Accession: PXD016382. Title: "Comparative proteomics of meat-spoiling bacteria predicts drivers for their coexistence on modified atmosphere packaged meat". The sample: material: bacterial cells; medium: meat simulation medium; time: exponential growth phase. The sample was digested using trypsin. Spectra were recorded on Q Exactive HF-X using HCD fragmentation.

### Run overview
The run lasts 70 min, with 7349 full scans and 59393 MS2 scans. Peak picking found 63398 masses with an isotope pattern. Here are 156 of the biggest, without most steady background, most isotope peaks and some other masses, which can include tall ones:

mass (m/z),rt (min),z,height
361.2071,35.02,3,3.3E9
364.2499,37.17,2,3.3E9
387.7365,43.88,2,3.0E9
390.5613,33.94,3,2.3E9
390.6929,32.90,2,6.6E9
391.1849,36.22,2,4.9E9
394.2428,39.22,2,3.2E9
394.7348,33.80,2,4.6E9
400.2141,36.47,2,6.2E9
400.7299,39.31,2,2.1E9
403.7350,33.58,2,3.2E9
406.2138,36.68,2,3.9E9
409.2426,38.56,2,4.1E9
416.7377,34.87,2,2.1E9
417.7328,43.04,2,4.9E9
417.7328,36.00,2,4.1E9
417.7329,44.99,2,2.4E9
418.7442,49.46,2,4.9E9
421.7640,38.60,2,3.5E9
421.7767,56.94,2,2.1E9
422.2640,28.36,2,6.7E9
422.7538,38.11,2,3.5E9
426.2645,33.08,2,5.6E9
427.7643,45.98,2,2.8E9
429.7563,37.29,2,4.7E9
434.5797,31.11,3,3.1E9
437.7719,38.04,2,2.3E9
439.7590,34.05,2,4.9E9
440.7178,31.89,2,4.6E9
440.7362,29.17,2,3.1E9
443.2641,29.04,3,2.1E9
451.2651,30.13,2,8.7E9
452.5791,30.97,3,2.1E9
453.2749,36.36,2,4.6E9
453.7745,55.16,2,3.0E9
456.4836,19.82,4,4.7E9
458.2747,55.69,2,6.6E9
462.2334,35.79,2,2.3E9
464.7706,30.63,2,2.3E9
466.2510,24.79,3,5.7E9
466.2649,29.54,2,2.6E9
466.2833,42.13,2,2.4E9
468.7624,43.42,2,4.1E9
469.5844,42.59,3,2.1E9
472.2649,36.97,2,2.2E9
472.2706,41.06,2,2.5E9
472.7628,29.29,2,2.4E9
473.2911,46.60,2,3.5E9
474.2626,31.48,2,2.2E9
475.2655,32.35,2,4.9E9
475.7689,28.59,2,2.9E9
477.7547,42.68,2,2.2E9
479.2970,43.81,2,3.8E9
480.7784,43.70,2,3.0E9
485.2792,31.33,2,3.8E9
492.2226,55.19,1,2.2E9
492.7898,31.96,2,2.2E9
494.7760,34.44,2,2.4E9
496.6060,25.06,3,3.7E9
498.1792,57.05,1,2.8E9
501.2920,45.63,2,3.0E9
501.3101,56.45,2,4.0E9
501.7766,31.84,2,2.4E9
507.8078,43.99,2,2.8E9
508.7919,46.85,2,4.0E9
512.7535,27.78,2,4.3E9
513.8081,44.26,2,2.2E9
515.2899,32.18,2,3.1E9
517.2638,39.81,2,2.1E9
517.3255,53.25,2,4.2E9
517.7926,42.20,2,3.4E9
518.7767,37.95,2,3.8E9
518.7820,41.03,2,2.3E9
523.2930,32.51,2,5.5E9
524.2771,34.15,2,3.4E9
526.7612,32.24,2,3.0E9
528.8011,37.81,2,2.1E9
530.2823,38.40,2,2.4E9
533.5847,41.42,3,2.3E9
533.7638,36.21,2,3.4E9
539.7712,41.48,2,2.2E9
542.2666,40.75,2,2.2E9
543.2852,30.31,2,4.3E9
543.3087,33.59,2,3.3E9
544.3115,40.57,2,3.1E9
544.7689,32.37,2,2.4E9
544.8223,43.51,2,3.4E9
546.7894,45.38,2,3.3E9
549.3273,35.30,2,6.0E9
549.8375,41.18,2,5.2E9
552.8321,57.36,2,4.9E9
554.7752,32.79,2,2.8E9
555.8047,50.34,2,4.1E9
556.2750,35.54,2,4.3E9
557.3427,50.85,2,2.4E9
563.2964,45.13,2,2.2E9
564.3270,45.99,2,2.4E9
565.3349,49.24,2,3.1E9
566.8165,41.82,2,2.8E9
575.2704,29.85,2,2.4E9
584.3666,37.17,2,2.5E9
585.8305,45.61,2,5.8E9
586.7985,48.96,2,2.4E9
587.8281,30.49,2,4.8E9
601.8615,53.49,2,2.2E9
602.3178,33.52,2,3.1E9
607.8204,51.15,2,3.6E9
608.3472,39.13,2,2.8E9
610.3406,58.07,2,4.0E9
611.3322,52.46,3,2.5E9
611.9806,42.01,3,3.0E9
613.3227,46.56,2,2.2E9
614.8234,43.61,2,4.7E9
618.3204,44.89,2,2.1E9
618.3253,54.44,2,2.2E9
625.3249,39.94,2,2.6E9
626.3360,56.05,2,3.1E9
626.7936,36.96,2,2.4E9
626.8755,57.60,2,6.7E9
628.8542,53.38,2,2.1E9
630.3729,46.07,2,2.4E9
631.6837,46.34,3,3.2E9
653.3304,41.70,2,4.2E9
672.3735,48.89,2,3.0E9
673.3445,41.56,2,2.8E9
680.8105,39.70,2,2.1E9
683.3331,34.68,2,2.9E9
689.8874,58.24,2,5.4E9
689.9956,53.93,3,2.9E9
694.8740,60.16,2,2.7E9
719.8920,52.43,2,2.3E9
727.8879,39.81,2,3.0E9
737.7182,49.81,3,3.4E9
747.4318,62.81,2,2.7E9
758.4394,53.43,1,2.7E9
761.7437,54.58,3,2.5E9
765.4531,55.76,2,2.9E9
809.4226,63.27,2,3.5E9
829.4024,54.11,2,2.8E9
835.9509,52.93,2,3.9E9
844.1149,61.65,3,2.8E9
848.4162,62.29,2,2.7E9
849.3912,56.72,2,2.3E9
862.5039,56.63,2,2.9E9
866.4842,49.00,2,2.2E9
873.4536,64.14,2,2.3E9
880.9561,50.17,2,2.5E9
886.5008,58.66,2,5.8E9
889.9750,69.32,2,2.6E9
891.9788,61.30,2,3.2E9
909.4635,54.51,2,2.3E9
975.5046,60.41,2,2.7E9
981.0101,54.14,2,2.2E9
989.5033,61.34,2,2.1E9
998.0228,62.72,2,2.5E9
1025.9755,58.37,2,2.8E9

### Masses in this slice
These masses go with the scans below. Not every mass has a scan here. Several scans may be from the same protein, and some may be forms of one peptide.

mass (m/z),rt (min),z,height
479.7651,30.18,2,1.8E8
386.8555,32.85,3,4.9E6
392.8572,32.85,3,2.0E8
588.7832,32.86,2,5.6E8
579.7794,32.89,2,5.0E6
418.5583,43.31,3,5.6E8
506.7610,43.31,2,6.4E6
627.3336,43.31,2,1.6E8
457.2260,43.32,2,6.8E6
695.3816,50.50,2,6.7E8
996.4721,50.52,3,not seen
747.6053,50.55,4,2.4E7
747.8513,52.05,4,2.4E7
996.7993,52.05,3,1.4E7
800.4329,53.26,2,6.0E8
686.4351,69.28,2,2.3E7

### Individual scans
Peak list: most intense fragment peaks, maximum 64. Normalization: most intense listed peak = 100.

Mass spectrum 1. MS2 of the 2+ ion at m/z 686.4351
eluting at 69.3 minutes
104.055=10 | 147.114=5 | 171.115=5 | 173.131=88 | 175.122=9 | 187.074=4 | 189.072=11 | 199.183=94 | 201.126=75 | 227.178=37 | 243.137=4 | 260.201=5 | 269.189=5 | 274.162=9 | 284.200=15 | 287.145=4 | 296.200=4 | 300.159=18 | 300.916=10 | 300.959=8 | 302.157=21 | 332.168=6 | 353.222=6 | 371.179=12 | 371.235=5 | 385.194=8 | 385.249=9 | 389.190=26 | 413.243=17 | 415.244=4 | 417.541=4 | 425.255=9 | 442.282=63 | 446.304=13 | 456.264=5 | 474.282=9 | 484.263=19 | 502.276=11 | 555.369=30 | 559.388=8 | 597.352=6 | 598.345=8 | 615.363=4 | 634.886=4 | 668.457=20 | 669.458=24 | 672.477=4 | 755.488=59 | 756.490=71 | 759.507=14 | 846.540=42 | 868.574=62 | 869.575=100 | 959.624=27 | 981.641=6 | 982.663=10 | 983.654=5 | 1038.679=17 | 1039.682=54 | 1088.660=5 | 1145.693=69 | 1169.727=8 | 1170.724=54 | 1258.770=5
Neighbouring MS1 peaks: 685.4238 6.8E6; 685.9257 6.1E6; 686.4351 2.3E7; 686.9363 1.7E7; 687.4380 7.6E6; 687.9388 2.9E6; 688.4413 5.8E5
Candidate sequences:
- LLGELSSLLSVLK 99%
Protein: 6-phosphogluconolactonase (C122C_0297, A0A9Q3SXU9)
Ion assignments: y_1 147.114; a_2 199.183; b_2 227.178; y_2 260.201; b_3 284.200; internal LGE 300.159; a_4 385.249; b_4 413.243; y_4 446.304; y_5 559.388; y_6 672.477; y_7 759.507; y_8 846.540; y_9 959.624; y_10 1088.660; y_11 1145.693; y_12 1258.770

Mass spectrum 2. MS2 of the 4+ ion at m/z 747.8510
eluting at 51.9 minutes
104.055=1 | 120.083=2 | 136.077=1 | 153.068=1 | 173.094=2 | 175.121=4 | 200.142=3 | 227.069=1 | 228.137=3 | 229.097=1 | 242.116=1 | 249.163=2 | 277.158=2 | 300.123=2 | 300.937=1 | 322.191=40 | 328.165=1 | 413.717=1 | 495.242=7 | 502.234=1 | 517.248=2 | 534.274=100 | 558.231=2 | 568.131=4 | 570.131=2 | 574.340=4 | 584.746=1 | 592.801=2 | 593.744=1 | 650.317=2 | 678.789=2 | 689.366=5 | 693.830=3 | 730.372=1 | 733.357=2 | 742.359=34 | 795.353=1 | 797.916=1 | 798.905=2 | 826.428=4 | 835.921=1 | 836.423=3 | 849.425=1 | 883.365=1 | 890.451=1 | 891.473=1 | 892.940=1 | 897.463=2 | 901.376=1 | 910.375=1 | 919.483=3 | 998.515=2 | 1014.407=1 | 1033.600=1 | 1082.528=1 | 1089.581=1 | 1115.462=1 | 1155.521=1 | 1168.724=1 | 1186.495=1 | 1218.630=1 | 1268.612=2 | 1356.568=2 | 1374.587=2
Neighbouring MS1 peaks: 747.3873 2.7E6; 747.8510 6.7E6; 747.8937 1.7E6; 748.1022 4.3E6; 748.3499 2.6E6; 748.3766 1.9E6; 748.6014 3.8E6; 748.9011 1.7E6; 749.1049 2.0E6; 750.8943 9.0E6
Candidate sequences:
- EDGSFEHVMTASTIPSDWTAHN(deam)GSAALR 99%
Protein: 6-phosphogluconolactonase (C122C_0297, A0A9Q3SXU9)
Ion assignments: immonium M 104.055; immonium F 120.083; y_1 175.121; b_2-H2O 227.069; internal PSD 300.123; y_8 2+ 413.717; y_14 3+ 495.242; b_10-H2O 2+ 558.231; y_6 574.340; y_11 2+ 592.801; y_12 2+ 650.317; y_7 689.366; y_13 2+ 693.830; y_14-H2O 2+ 733.357; y_14 2+ 742.359; y_15 2+ 798.905; y_8 826.428; y_16 2+ 849.425; b_8-H2O 883.365; y_17 2+ 892.940; y_9 897.463; b_8 901.376; y_10 998.515; b_9-H2O 1014.407; b_10-H2O 1115.462; b_11-H2O 1186.495; b_13-H2O 1374.587

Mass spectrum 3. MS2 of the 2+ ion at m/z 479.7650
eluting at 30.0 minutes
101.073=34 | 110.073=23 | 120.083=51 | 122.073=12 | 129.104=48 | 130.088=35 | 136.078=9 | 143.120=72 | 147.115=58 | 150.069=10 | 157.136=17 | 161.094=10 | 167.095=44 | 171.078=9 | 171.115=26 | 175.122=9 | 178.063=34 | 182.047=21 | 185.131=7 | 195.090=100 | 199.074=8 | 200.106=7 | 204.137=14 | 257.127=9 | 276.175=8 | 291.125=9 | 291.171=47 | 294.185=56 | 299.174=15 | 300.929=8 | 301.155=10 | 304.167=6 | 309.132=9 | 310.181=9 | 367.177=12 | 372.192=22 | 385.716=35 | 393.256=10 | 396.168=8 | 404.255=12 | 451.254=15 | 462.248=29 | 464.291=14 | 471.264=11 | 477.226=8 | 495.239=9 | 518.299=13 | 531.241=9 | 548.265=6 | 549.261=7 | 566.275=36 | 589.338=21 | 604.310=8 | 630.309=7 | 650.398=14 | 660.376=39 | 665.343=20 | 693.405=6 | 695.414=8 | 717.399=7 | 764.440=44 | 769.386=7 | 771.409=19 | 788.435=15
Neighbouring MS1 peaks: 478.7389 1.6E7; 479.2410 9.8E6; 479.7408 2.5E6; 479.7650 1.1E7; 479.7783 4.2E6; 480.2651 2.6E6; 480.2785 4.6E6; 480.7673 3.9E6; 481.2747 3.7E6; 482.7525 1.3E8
Candidate sequences:
- GHNSVAVFK 99%
Protein: 6-phosphogluconolactonase (C122C_0297, A0A9Q3SXU9)
Ion assignments: immonium H 110.073; immonium F 120.083; y_1-H2O 129.104; y_1-NH3 130.088; internal VA-CO 143.120; y_1 147.115; a_2 167.095; internal VA 171.115; b_2 195.090; y_2-H2O 276.175; b_3-H2O 291.125; y_2 294.185; internal NSV 301.155; b_3 309.132; internal NSVA 372.192; y_3 393.256; b_4 396.168; y_8 2+ 451.254; y_4 464.291; b_5-H2O 477.226; b_5 495.239; b_6-H2O 548.265; b_6 566.275; y_6 650.398; b_7 665.343; y_7 764.440

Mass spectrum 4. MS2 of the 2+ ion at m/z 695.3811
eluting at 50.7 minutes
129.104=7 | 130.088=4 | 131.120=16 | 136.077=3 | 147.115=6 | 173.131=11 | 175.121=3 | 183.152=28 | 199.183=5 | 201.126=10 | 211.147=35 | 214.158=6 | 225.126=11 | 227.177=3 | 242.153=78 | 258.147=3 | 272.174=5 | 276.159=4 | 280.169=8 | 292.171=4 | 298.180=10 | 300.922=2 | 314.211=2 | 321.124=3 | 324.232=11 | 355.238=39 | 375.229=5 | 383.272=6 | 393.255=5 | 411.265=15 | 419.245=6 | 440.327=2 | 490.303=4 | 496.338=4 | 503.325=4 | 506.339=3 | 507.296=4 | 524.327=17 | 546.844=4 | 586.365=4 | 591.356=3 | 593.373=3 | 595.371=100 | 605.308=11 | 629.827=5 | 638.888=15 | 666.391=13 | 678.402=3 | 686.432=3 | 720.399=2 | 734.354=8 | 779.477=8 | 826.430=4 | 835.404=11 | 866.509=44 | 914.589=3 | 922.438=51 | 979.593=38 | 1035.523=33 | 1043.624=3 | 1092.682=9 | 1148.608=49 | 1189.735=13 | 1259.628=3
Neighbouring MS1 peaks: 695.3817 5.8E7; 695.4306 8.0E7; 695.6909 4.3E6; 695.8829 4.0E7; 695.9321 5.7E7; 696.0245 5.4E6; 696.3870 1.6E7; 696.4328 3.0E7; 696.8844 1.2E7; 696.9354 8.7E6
Candidate sequences:
- IQLISTEGEFPR 99%
Protein: 6-phosphogluconolactonase (C122C_0297, A0A9Q3SXU9)
Ion assignments: y_1 175.121; a_2 214.158; b_2-NH3 225.126; b_2 242.153; y_2 272.174; internal LIS 314.211; b_3 355.238; y_3 419.245; y_5 605.308; y_11-H2O 2+ 629.827; y_6 734.354; y_7 835.404; y_8 922.438; y_9 1035.523; y_10 1148.608

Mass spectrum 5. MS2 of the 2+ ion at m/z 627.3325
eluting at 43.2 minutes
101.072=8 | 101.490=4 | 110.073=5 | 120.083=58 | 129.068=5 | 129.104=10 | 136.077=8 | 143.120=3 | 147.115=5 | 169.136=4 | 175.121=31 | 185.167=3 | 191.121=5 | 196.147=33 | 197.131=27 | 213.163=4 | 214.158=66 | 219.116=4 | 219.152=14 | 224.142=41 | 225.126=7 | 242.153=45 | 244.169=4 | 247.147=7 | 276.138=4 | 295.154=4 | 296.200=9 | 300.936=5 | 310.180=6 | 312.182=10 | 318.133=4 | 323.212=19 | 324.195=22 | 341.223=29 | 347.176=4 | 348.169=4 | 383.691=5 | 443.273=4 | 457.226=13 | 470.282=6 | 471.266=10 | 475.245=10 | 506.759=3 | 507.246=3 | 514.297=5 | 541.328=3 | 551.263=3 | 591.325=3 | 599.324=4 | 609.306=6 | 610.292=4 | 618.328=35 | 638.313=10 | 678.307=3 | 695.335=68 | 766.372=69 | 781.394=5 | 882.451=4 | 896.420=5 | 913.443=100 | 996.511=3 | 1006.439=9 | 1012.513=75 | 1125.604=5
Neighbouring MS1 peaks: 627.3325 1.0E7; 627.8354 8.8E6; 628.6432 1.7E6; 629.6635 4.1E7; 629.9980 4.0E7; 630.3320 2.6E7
Candidate sequences:
- QLVFAGYYHR 99%
Protein: 6-phosphogluconolactonase (C122C_0297, A0A9Q3SXU9)
Ion assignments: a_1 101.072; immonium H 110.073; immonium F 120.083; internal AG 129.068; immonium Y 136.077; y_1 175.121; internal LV-CO 185.167; internal FA-CO 191.121; internal LV 213.163; a_2 214.158; internal FA 219.116; internal VF-CO 219.152; b_2-H2O 224.142; b_2-NH3 225.126; b_2 242.153; internal VF 247.147; internal FAG 276.138; y_2-NH3 295.154; y_2 312.182; b_3-H2O 323.212; b_3-NH3 324.195; b_3 341.223; y_5 2+ 348.169; y_6 2+ 383.691; y_7 2+ 457.226; b_4-H2O 470.282; b_4-NH3 471.266; y_3 475.245; y_8 2+ 506.759; b_6-NH3 599.324; prec-H2O 2+ 618.328; y_4 638.313; y_5-NH3 678.307; y_5 695.335; y_6 766.372; y_7-NH3 896.420; y_7 913.443; y_8 1012.513; y_9 1125.604

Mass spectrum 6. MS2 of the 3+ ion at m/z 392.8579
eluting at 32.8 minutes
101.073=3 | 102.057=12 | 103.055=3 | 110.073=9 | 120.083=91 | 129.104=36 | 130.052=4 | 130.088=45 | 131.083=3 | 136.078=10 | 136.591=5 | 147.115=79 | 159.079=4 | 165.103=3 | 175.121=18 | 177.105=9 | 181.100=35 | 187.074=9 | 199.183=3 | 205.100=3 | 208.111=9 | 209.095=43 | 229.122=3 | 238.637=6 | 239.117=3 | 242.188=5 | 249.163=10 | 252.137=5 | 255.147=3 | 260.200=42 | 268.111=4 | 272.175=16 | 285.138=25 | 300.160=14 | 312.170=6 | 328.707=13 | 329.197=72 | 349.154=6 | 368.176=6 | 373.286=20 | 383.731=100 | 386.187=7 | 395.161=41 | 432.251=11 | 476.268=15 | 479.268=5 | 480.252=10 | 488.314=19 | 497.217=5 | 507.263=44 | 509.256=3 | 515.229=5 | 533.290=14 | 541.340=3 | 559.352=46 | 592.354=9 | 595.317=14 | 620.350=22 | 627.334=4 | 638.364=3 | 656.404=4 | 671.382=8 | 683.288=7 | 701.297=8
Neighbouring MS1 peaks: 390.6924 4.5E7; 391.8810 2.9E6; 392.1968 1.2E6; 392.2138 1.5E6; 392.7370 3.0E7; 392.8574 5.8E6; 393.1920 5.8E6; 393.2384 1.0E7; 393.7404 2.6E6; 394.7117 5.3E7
Candidate sequences:
- FHTEEGFGPR 99%
Protein: 6-phosphogluconolactonase (C122C_0297, A0A9Q3SXU9)
Ion assignments: immonium E 102.057; immonium H 110.073; immonium F 120.083; y_2 2+ 136.591; y_3 2+ 165.103; y_1 175.121; y_4 2+ 238.637; y_2-NH3 255.147; y_2 272.175; b_2 285.138; y_3-NH3 312.170; y_3 329.197; b_3-H2O 368.176; b_3 386.187; y_4 476.268; b_4-H2O 497.217; b_4 515.229; y_5 533.290; b_6-H2O 683.288; b_6 701.297

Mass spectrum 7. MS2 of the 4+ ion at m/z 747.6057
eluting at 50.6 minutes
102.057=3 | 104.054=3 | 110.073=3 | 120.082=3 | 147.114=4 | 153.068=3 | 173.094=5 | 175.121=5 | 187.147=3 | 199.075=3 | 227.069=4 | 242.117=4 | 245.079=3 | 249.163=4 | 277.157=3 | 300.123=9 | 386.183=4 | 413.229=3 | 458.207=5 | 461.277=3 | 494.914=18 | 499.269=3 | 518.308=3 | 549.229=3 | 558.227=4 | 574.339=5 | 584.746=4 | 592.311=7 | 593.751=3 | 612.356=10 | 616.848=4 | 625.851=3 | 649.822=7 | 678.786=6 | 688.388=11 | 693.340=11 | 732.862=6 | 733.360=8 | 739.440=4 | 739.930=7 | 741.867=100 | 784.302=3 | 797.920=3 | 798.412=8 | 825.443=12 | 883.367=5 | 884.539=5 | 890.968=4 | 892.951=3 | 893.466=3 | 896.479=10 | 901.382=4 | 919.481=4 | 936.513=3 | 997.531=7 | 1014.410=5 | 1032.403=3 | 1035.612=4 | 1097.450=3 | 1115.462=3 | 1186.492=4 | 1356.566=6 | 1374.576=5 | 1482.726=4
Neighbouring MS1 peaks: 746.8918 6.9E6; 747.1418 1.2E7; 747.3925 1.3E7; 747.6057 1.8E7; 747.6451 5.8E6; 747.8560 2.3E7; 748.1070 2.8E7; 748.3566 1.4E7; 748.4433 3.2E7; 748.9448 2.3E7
Relative to scan 2, the neutral mass is about 0.98 Da lighter. Recurring here: that scan's b_8, y_1 and y_6. Moved by the same mass, divided by the ion's charge: scan 2's y_7 to 688.388, y_8 to 825.443, y_8 2+ to 413.229, y_9 to 896.479, y_10 to 997.531.
Candidate sequences:
- EDGSFEHVMTASTIPSDWTAHNGSAALR 90%
Protein: 6-phosphogluconolactonase (C122C_0297, A0A9Q3SXU9)
Ion assignments: a_1 102.057; immonium M 104.054; immonium H 110.073; immonium F 120.082; internal TA 173.094; y_1 175.121; b_2-H2O 227.069; b_2 245.079; internal PSD 300.123; y_8 2+ 413.229; y_14 3+ 494.914; y_10 2+ 499.269; y_6 574.339; y_11 2+ 592.311; b_11-H2O 2+ 593.751; y_12 2+ 649.822; y_7 688.388; y_13 2+ 693.340; y_14-H2O 2+ 732.862; y_14-NH3 2+ 733.360; y_14 2+ 741.867; b_7-H2O 784.302; y_15 2+ 798.412; y_8 825.443; b_8-H2O 883.367; y_9 896.479; b_8 901.382; y_10 997.531; b_9-H2O 1014.410; b_10-H2O 1115.462; b_11-H2O 1186.492; b_13-H2O 1374.576; y_14 1482.726
Likely interfering peptide: RNDLIPNLVNTVK [z=2] - y_1 147.114; b_3 386.183; y_4 461.277; b_5 612.356; b_9 1035.612

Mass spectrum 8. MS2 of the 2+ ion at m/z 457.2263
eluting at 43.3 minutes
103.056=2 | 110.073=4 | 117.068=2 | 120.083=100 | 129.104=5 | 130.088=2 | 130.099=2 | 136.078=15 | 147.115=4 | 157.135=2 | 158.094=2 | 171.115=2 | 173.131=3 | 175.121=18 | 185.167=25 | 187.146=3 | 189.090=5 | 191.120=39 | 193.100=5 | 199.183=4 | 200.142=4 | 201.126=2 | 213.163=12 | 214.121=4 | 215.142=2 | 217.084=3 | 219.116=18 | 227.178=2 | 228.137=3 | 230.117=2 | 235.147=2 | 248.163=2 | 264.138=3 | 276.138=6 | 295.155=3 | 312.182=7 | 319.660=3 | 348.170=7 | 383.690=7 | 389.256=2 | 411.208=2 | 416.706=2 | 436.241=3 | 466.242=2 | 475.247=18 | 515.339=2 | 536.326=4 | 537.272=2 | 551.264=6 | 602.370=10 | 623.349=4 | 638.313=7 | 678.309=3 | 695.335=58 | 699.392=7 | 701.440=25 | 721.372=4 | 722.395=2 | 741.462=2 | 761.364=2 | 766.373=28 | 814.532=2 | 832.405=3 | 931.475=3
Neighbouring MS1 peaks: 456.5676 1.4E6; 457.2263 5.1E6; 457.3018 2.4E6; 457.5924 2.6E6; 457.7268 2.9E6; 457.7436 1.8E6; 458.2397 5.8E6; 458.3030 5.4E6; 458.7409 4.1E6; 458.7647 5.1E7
Compared with scan 5, the neutral mass is about 340.21 Da lighter. The two peak together, so the shorter may have broken off the longer in the ion source. Recurring here: that scan's y_1, y_2, y_3, y_4, y_5, y_5 2+, y_6 and y_6 2+.
Candidate sequences:
- FAGYYHR 99%
Protein: 6-phosphogluconolactonase (C122C_0297, A0A9Q3SXU9)
Ion assignments: immonium H 110.073; immonium F 120.083; immonium Y 136.078; y_1-NH3 158.094; y_1 175.121; a_2 191.120; b_2 219.116; b_3 276.138; y_2-NH3 295.155; y_2 312.182; y_4 2+ 319.660; y_5 2+ 348.170; y_6 2+ 383.690; y_3 475.247; y_4 638.313; y_5-NH3 678.309; y_5 695.335; y_6 766.373

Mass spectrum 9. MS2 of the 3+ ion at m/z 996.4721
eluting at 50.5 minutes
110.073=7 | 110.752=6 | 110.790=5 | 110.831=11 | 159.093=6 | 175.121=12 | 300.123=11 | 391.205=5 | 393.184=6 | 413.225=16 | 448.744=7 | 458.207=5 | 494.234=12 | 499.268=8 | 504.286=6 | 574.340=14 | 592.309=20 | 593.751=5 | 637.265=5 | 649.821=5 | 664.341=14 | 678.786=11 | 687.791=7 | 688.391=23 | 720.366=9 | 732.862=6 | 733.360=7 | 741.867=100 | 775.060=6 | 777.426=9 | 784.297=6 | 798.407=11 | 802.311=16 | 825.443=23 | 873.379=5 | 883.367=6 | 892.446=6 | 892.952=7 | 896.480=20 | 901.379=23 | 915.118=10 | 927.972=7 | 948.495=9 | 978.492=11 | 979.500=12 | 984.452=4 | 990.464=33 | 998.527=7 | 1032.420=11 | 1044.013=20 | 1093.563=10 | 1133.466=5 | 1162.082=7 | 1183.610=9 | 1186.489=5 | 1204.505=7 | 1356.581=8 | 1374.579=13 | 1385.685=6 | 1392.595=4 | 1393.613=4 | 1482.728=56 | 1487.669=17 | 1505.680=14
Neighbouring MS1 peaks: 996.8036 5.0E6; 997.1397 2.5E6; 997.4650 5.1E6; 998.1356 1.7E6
Same neutral mass as scan 7, at another charge and at about the same time. The peaks in common include scan 7's y_8 2+, y_9, y_10 2+, y_11 2+, y_12 2+, y_14, y_14 2+ and y_15 2+.
Candidate sequences:
- EDGSFEHVMTASTIPSDWTAHNGSAALR 99%
Protein: 6-phosphogluconolactonase (C122C_0297, A0A9Q3SXU9)
Ion assignments: immonium H 110.073; immonium W 159.093; y_1 175.121; internal PSD 300.123; y_8 2+ 413.225; y_9 2+ 448.744; y_10 2+ 499.268; y_6 574.340; y_11 2+ 592.309; b_11-H2O 2+ 593.751; b_12-H2O 2+ 637.265; y_12 2+ 649.821; b_13-H2O 2+ 687.791; y_14-H2O 2+ 732.862; y_14-NH3 2+ 733.360; y_14 2+ 741.867; b_7-H2O 784.297; y_15 2+ 798.407; b_7 802.311; y_8 825.443; a_8 873.379; b_8-H2O 883.367; y_17 2+ 892.446; y_17 2+ iso1 892.952; y_9 896.480; b_8 901.379; y_26 3+ 915.118; y_18 2+ 927.972; y_19 2+ 978.492; prec-H2O 3+ 990.464; b_9 1032.420; y_20 2+ 1044.013; b_10 1133.466; y_22 2+ 1162.082; y_11 1183.610; b_11-H2O 1186.489; b_11 1204.505; b_13-H2O 1374.579; b_13 1392.595; y_14 1482.728; b_14-H2O 1487.669; b_14 1505.680

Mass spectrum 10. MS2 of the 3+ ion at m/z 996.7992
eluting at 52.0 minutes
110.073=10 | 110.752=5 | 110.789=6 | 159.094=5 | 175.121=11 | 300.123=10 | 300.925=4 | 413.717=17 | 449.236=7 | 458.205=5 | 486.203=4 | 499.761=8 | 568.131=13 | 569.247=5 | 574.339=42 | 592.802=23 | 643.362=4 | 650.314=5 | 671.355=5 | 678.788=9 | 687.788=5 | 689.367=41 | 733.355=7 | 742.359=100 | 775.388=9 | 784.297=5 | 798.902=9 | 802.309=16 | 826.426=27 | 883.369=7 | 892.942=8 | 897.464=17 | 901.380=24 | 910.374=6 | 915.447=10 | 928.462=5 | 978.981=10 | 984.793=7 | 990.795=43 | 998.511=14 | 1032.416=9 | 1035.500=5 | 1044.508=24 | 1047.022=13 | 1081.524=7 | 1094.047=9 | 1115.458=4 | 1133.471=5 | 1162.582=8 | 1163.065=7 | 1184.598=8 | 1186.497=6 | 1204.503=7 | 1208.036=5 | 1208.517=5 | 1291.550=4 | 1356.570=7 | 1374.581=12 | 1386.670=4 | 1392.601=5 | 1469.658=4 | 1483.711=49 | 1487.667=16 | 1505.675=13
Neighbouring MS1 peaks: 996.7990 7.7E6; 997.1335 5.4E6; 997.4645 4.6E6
Same neutral mass as scan 2, at another charge and at about the same time. The peaks in common include that scan's y_8 2+, y_9, y_10, y_11 2+, y_12 2+, y_14 2+, y_15 2+ and y_17 2+.
Candidate sequences:
- EDGSFEHVMTASTIPSDWTAHN(deam)GSAALR 99%
Protein: 6-phosphogluconolactonase (C122C_0297, A0A9Q3SXU9)
Ion assignments: immonium H 110.073; immonium W 159.094; y_1 175.121; internal PSD 300.123; y_8 2+ 413.717; y_9 2+ 449.236; internal PSDW 486.203; y_10 2+ 499.761; y_6 574.339; y_11 2+ 592.802; y_12 2+ 650.314; y_7-H2O 671.355; b_13-H2O 2+ 687.788; y_7 689.367; y_14-H2O 2+ 733.355; y_14 2+ 742.359; b_7-H2O 784.297; y_15 2+ 798.902; b_7 802.309; y_8 826.426; b_8-H2O 883.369; y_17 2+ 892.942; y_9 897.464; b_8 901.380; y_26 3+ 915.447; y_18 2+ 928.462; y_19 2+ 978.981; prec-H2O 3+ 990.795; y_10 998.511; b_9 1032.416; y_20-H2O 2+ 1035.500; y_20 2+ 1044.508; y_21 2+ 1094.047; b_10-H2O 1115.458; b_10 1133.471; y_22 2+ 1162.582; y_11 1184.598; b_11-H2O 1186.497; b_11 1204.503; b_22 2+ 1208.036; b_12 1291.550; b_13-H2O 1374.581; y_13 1386.670; b_13 1392.601; y_14 1483.711; b_14-H2O 1487.667; b_14 1505.675

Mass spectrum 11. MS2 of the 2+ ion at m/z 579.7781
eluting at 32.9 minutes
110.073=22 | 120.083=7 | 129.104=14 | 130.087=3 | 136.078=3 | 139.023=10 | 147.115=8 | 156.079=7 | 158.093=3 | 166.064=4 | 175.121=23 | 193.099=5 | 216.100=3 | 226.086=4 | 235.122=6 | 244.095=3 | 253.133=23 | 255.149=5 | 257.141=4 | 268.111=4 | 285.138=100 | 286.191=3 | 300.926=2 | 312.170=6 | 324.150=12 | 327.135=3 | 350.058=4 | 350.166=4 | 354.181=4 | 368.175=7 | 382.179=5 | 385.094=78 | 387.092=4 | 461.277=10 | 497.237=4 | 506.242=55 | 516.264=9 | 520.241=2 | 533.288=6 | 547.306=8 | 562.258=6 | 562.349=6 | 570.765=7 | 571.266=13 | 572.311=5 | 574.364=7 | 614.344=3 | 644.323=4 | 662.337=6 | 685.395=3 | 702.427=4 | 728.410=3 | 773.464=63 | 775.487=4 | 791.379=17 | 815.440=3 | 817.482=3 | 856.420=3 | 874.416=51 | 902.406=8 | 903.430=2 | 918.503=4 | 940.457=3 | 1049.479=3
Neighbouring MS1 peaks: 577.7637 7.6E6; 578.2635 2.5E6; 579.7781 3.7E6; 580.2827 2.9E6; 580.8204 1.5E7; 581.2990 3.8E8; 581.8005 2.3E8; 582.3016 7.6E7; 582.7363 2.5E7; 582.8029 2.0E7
Compared with scan 6, the neutral mass is about 18.01 Da lighter. Recurring here: scan 6's b_2, y_1 and y_5. Moved by the same mass: that scan's b_3 to 368.175.
Candidate sequences:
- FHT(-h2o)EEGFGPR 90%
Protein: 6-phosphogluconolactonase (C122C_0297, A0A9Q3SXU9)
Ion assignments: immonium H 110.073; immonium F 120.083; y_1-NH3 158.093; y_1 175.121; y_2-NH3 255.149; a_2 257.141; b_2 285.138; y_3-NH3 312.170; b_3-H2O 350.166; b_3 368.175; y_9-H2O 2+ 497.237; y_9 2+ 506.242; y_5-NH3 516.264; y_5 533.288; prec-NH3 2+ 571.266; y_6-H2O 644.323; y_6 662.337; y_7 791.379; y_8 874.416

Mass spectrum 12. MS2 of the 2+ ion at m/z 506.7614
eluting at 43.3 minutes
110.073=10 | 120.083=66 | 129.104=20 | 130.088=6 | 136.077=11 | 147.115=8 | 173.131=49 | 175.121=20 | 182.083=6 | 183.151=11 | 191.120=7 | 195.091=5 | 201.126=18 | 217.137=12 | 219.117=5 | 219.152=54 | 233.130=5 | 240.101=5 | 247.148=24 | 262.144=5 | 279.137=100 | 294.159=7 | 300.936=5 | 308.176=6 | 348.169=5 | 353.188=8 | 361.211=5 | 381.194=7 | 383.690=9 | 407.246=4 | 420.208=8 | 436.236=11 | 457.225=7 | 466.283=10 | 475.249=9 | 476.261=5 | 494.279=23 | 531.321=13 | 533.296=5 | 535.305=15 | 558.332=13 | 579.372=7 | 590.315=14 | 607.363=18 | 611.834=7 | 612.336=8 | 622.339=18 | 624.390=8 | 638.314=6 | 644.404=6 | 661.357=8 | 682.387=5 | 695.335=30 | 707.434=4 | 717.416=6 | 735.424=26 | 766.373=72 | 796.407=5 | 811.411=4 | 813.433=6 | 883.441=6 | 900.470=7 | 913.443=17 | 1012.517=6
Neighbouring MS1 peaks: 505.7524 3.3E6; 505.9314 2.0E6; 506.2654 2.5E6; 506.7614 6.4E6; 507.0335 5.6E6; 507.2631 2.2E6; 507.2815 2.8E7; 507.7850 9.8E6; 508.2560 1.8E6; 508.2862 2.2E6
Compared with scan 8, the neutral mass is about 99.07 Da heavier. The two peak together, so the shorter may have broken off the longer in the ion source. Recurring here: scan 8's y_1, y_3, y_4, y_5, y_5 2+, y_6 and y_6 2+.
Candidate sequences:
- VFAGYYHR 99%
Protein: 6-phosphogluconolactonase (C122C_0297, A0A9Q3SXU9)
Ion assignments: immonium H 110.073; immonium F 120.083; immonium Y 136.077; y_1 175.121; a_2 219.152; b_2 247.148; y_5 2+ 348.169; y_6 2+ 383.690; y_7 2+ 457.225; y_3 475.249; y_4 638.314; y_5 695.335; y_6 766.373; y_7 913.443; prec 1012.517

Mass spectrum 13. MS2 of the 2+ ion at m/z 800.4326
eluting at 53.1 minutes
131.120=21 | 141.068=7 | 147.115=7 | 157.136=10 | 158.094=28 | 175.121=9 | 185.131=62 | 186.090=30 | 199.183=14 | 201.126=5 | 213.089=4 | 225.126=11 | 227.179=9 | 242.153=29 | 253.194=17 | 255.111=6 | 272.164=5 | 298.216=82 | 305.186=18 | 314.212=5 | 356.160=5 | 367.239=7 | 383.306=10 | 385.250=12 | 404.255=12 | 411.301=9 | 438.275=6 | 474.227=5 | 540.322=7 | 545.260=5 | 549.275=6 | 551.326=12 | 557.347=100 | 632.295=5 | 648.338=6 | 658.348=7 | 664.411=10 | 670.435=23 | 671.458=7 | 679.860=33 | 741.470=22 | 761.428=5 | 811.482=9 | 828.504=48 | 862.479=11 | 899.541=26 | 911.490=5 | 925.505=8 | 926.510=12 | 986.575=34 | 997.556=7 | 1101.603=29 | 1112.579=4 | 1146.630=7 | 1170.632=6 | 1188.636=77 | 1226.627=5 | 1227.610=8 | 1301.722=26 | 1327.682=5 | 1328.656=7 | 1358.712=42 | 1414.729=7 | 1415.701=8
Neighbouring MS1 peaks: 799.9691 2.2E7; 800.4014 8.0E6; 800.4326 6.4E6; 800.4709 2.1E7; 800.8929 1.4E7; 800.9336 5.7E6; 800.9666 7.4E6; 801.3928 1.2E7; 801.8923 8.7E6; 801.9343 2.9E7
Candidate sequences:
- IQPDGNLTLVDTWK 90%
Protein: 6-phosphogluconolactonase (C122C_0297, A0A9Q3SXU9)
Ion assignments: y_1 147.115; b_2-NH3 225.126; b_2 242.153; y_4 549.275; y_5 648.338; y_12 2+ 679.860; y_6 761.428; y_7 862.479; y_10 1146.630; y_12 1358.712
Likely interfering peptide: IAIISDSASAIPATIR [z=2] - y_1 175.121; b_2 185.131; b_3 298.216; b_4 411.301; y_5 557.347; y_6 670.435; y_7 741.470; y_8 828.504; y_9 899.541; y_10 986.575; y_11 1101.603; y_12 1188.636; y_13 1301.722

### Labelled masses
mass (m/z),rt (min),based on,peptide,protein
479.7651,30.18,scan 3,GHNSVAVFK,6-phosphogluconolactonase (A0A9Q3SXU9)
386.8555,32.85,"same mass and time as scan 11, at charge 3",FHT(-h2o)EEGFGPR,6-phosphogluconolactonase (A0A9Q3SXU9)
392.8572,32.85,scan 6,FHTEEGFGPR,6-phosphogluconolactonase (A0A9Q3SXU9)
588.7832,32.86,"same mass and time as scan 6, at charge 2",FHTEEGFGPR,6-phosphogluconolactonase (A0A9Q3SXU9)
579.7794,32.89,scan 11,FHT(-h2o)EEGFGPR,6-phosphogluconolactonase (A0A9Q3SXU9)
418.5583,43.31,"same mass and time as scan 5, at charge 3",QLVFAGYYHR,6-phosphogluconolactonase (A0A9Q3SXU9)
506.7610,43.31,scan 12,VFAGYYHR,6-phosphogluconolactonase (A0A9Q3SXU9)
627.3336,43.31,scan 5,QLVFAGYYHR,6-phosphogluconolactonase (A0A9Q3SXU9)
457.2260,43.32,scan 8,FAGYYHR,6-phosphogluconolactonase (A0A9Q3SXU9)
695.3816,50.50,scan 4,IQLISTEGEFPR,6-phosphogluconolactonase (A0A9Q3SXU9)
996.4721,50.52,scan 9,EDGSFEHVMTASTIPSDWTAHNGSAALR,6-phosphogluconolactonase (A0A9Q3SXU9)
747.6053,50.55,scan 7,EDGSFEHVMTASTIPSDWTAHNGSAALR,6-phosphogluconolactonase (A0A9Q3SXU9)
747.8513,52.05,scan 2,EDGSFEHVMTASTIPSDWTAHN(deam)GSAALR,6-phosphogluconolactonase (A0A9Q3SXU9)
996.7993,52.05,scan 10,EDGSFEHVMTASTIPSDWTAHN(deam)GSAALR,6-phosphogluconolactonase (A0A9Q3SXU9)
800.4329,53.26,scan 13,IQPDGNLTLVDTWK,6-phosphogluconolactonase (A0A9Q3SXU9)
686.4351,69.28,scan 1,LLGELSSLLSVLK,6-phosphogluconolactonase (A0A9Q3SXU9)

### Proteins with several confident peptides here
- Scans 1, 2, 3, 4, 5, 6, 7, 8, 9, 10, 11, 12 and 13: 9 peptides of 6-phosphogluconolactonase (C122C_0297, A0A9Q3SXU9). These scans cover residues 99-108, 116-129, 182-191, 204-216, 220-247, 261-269 and 280-291 of its 343 residues.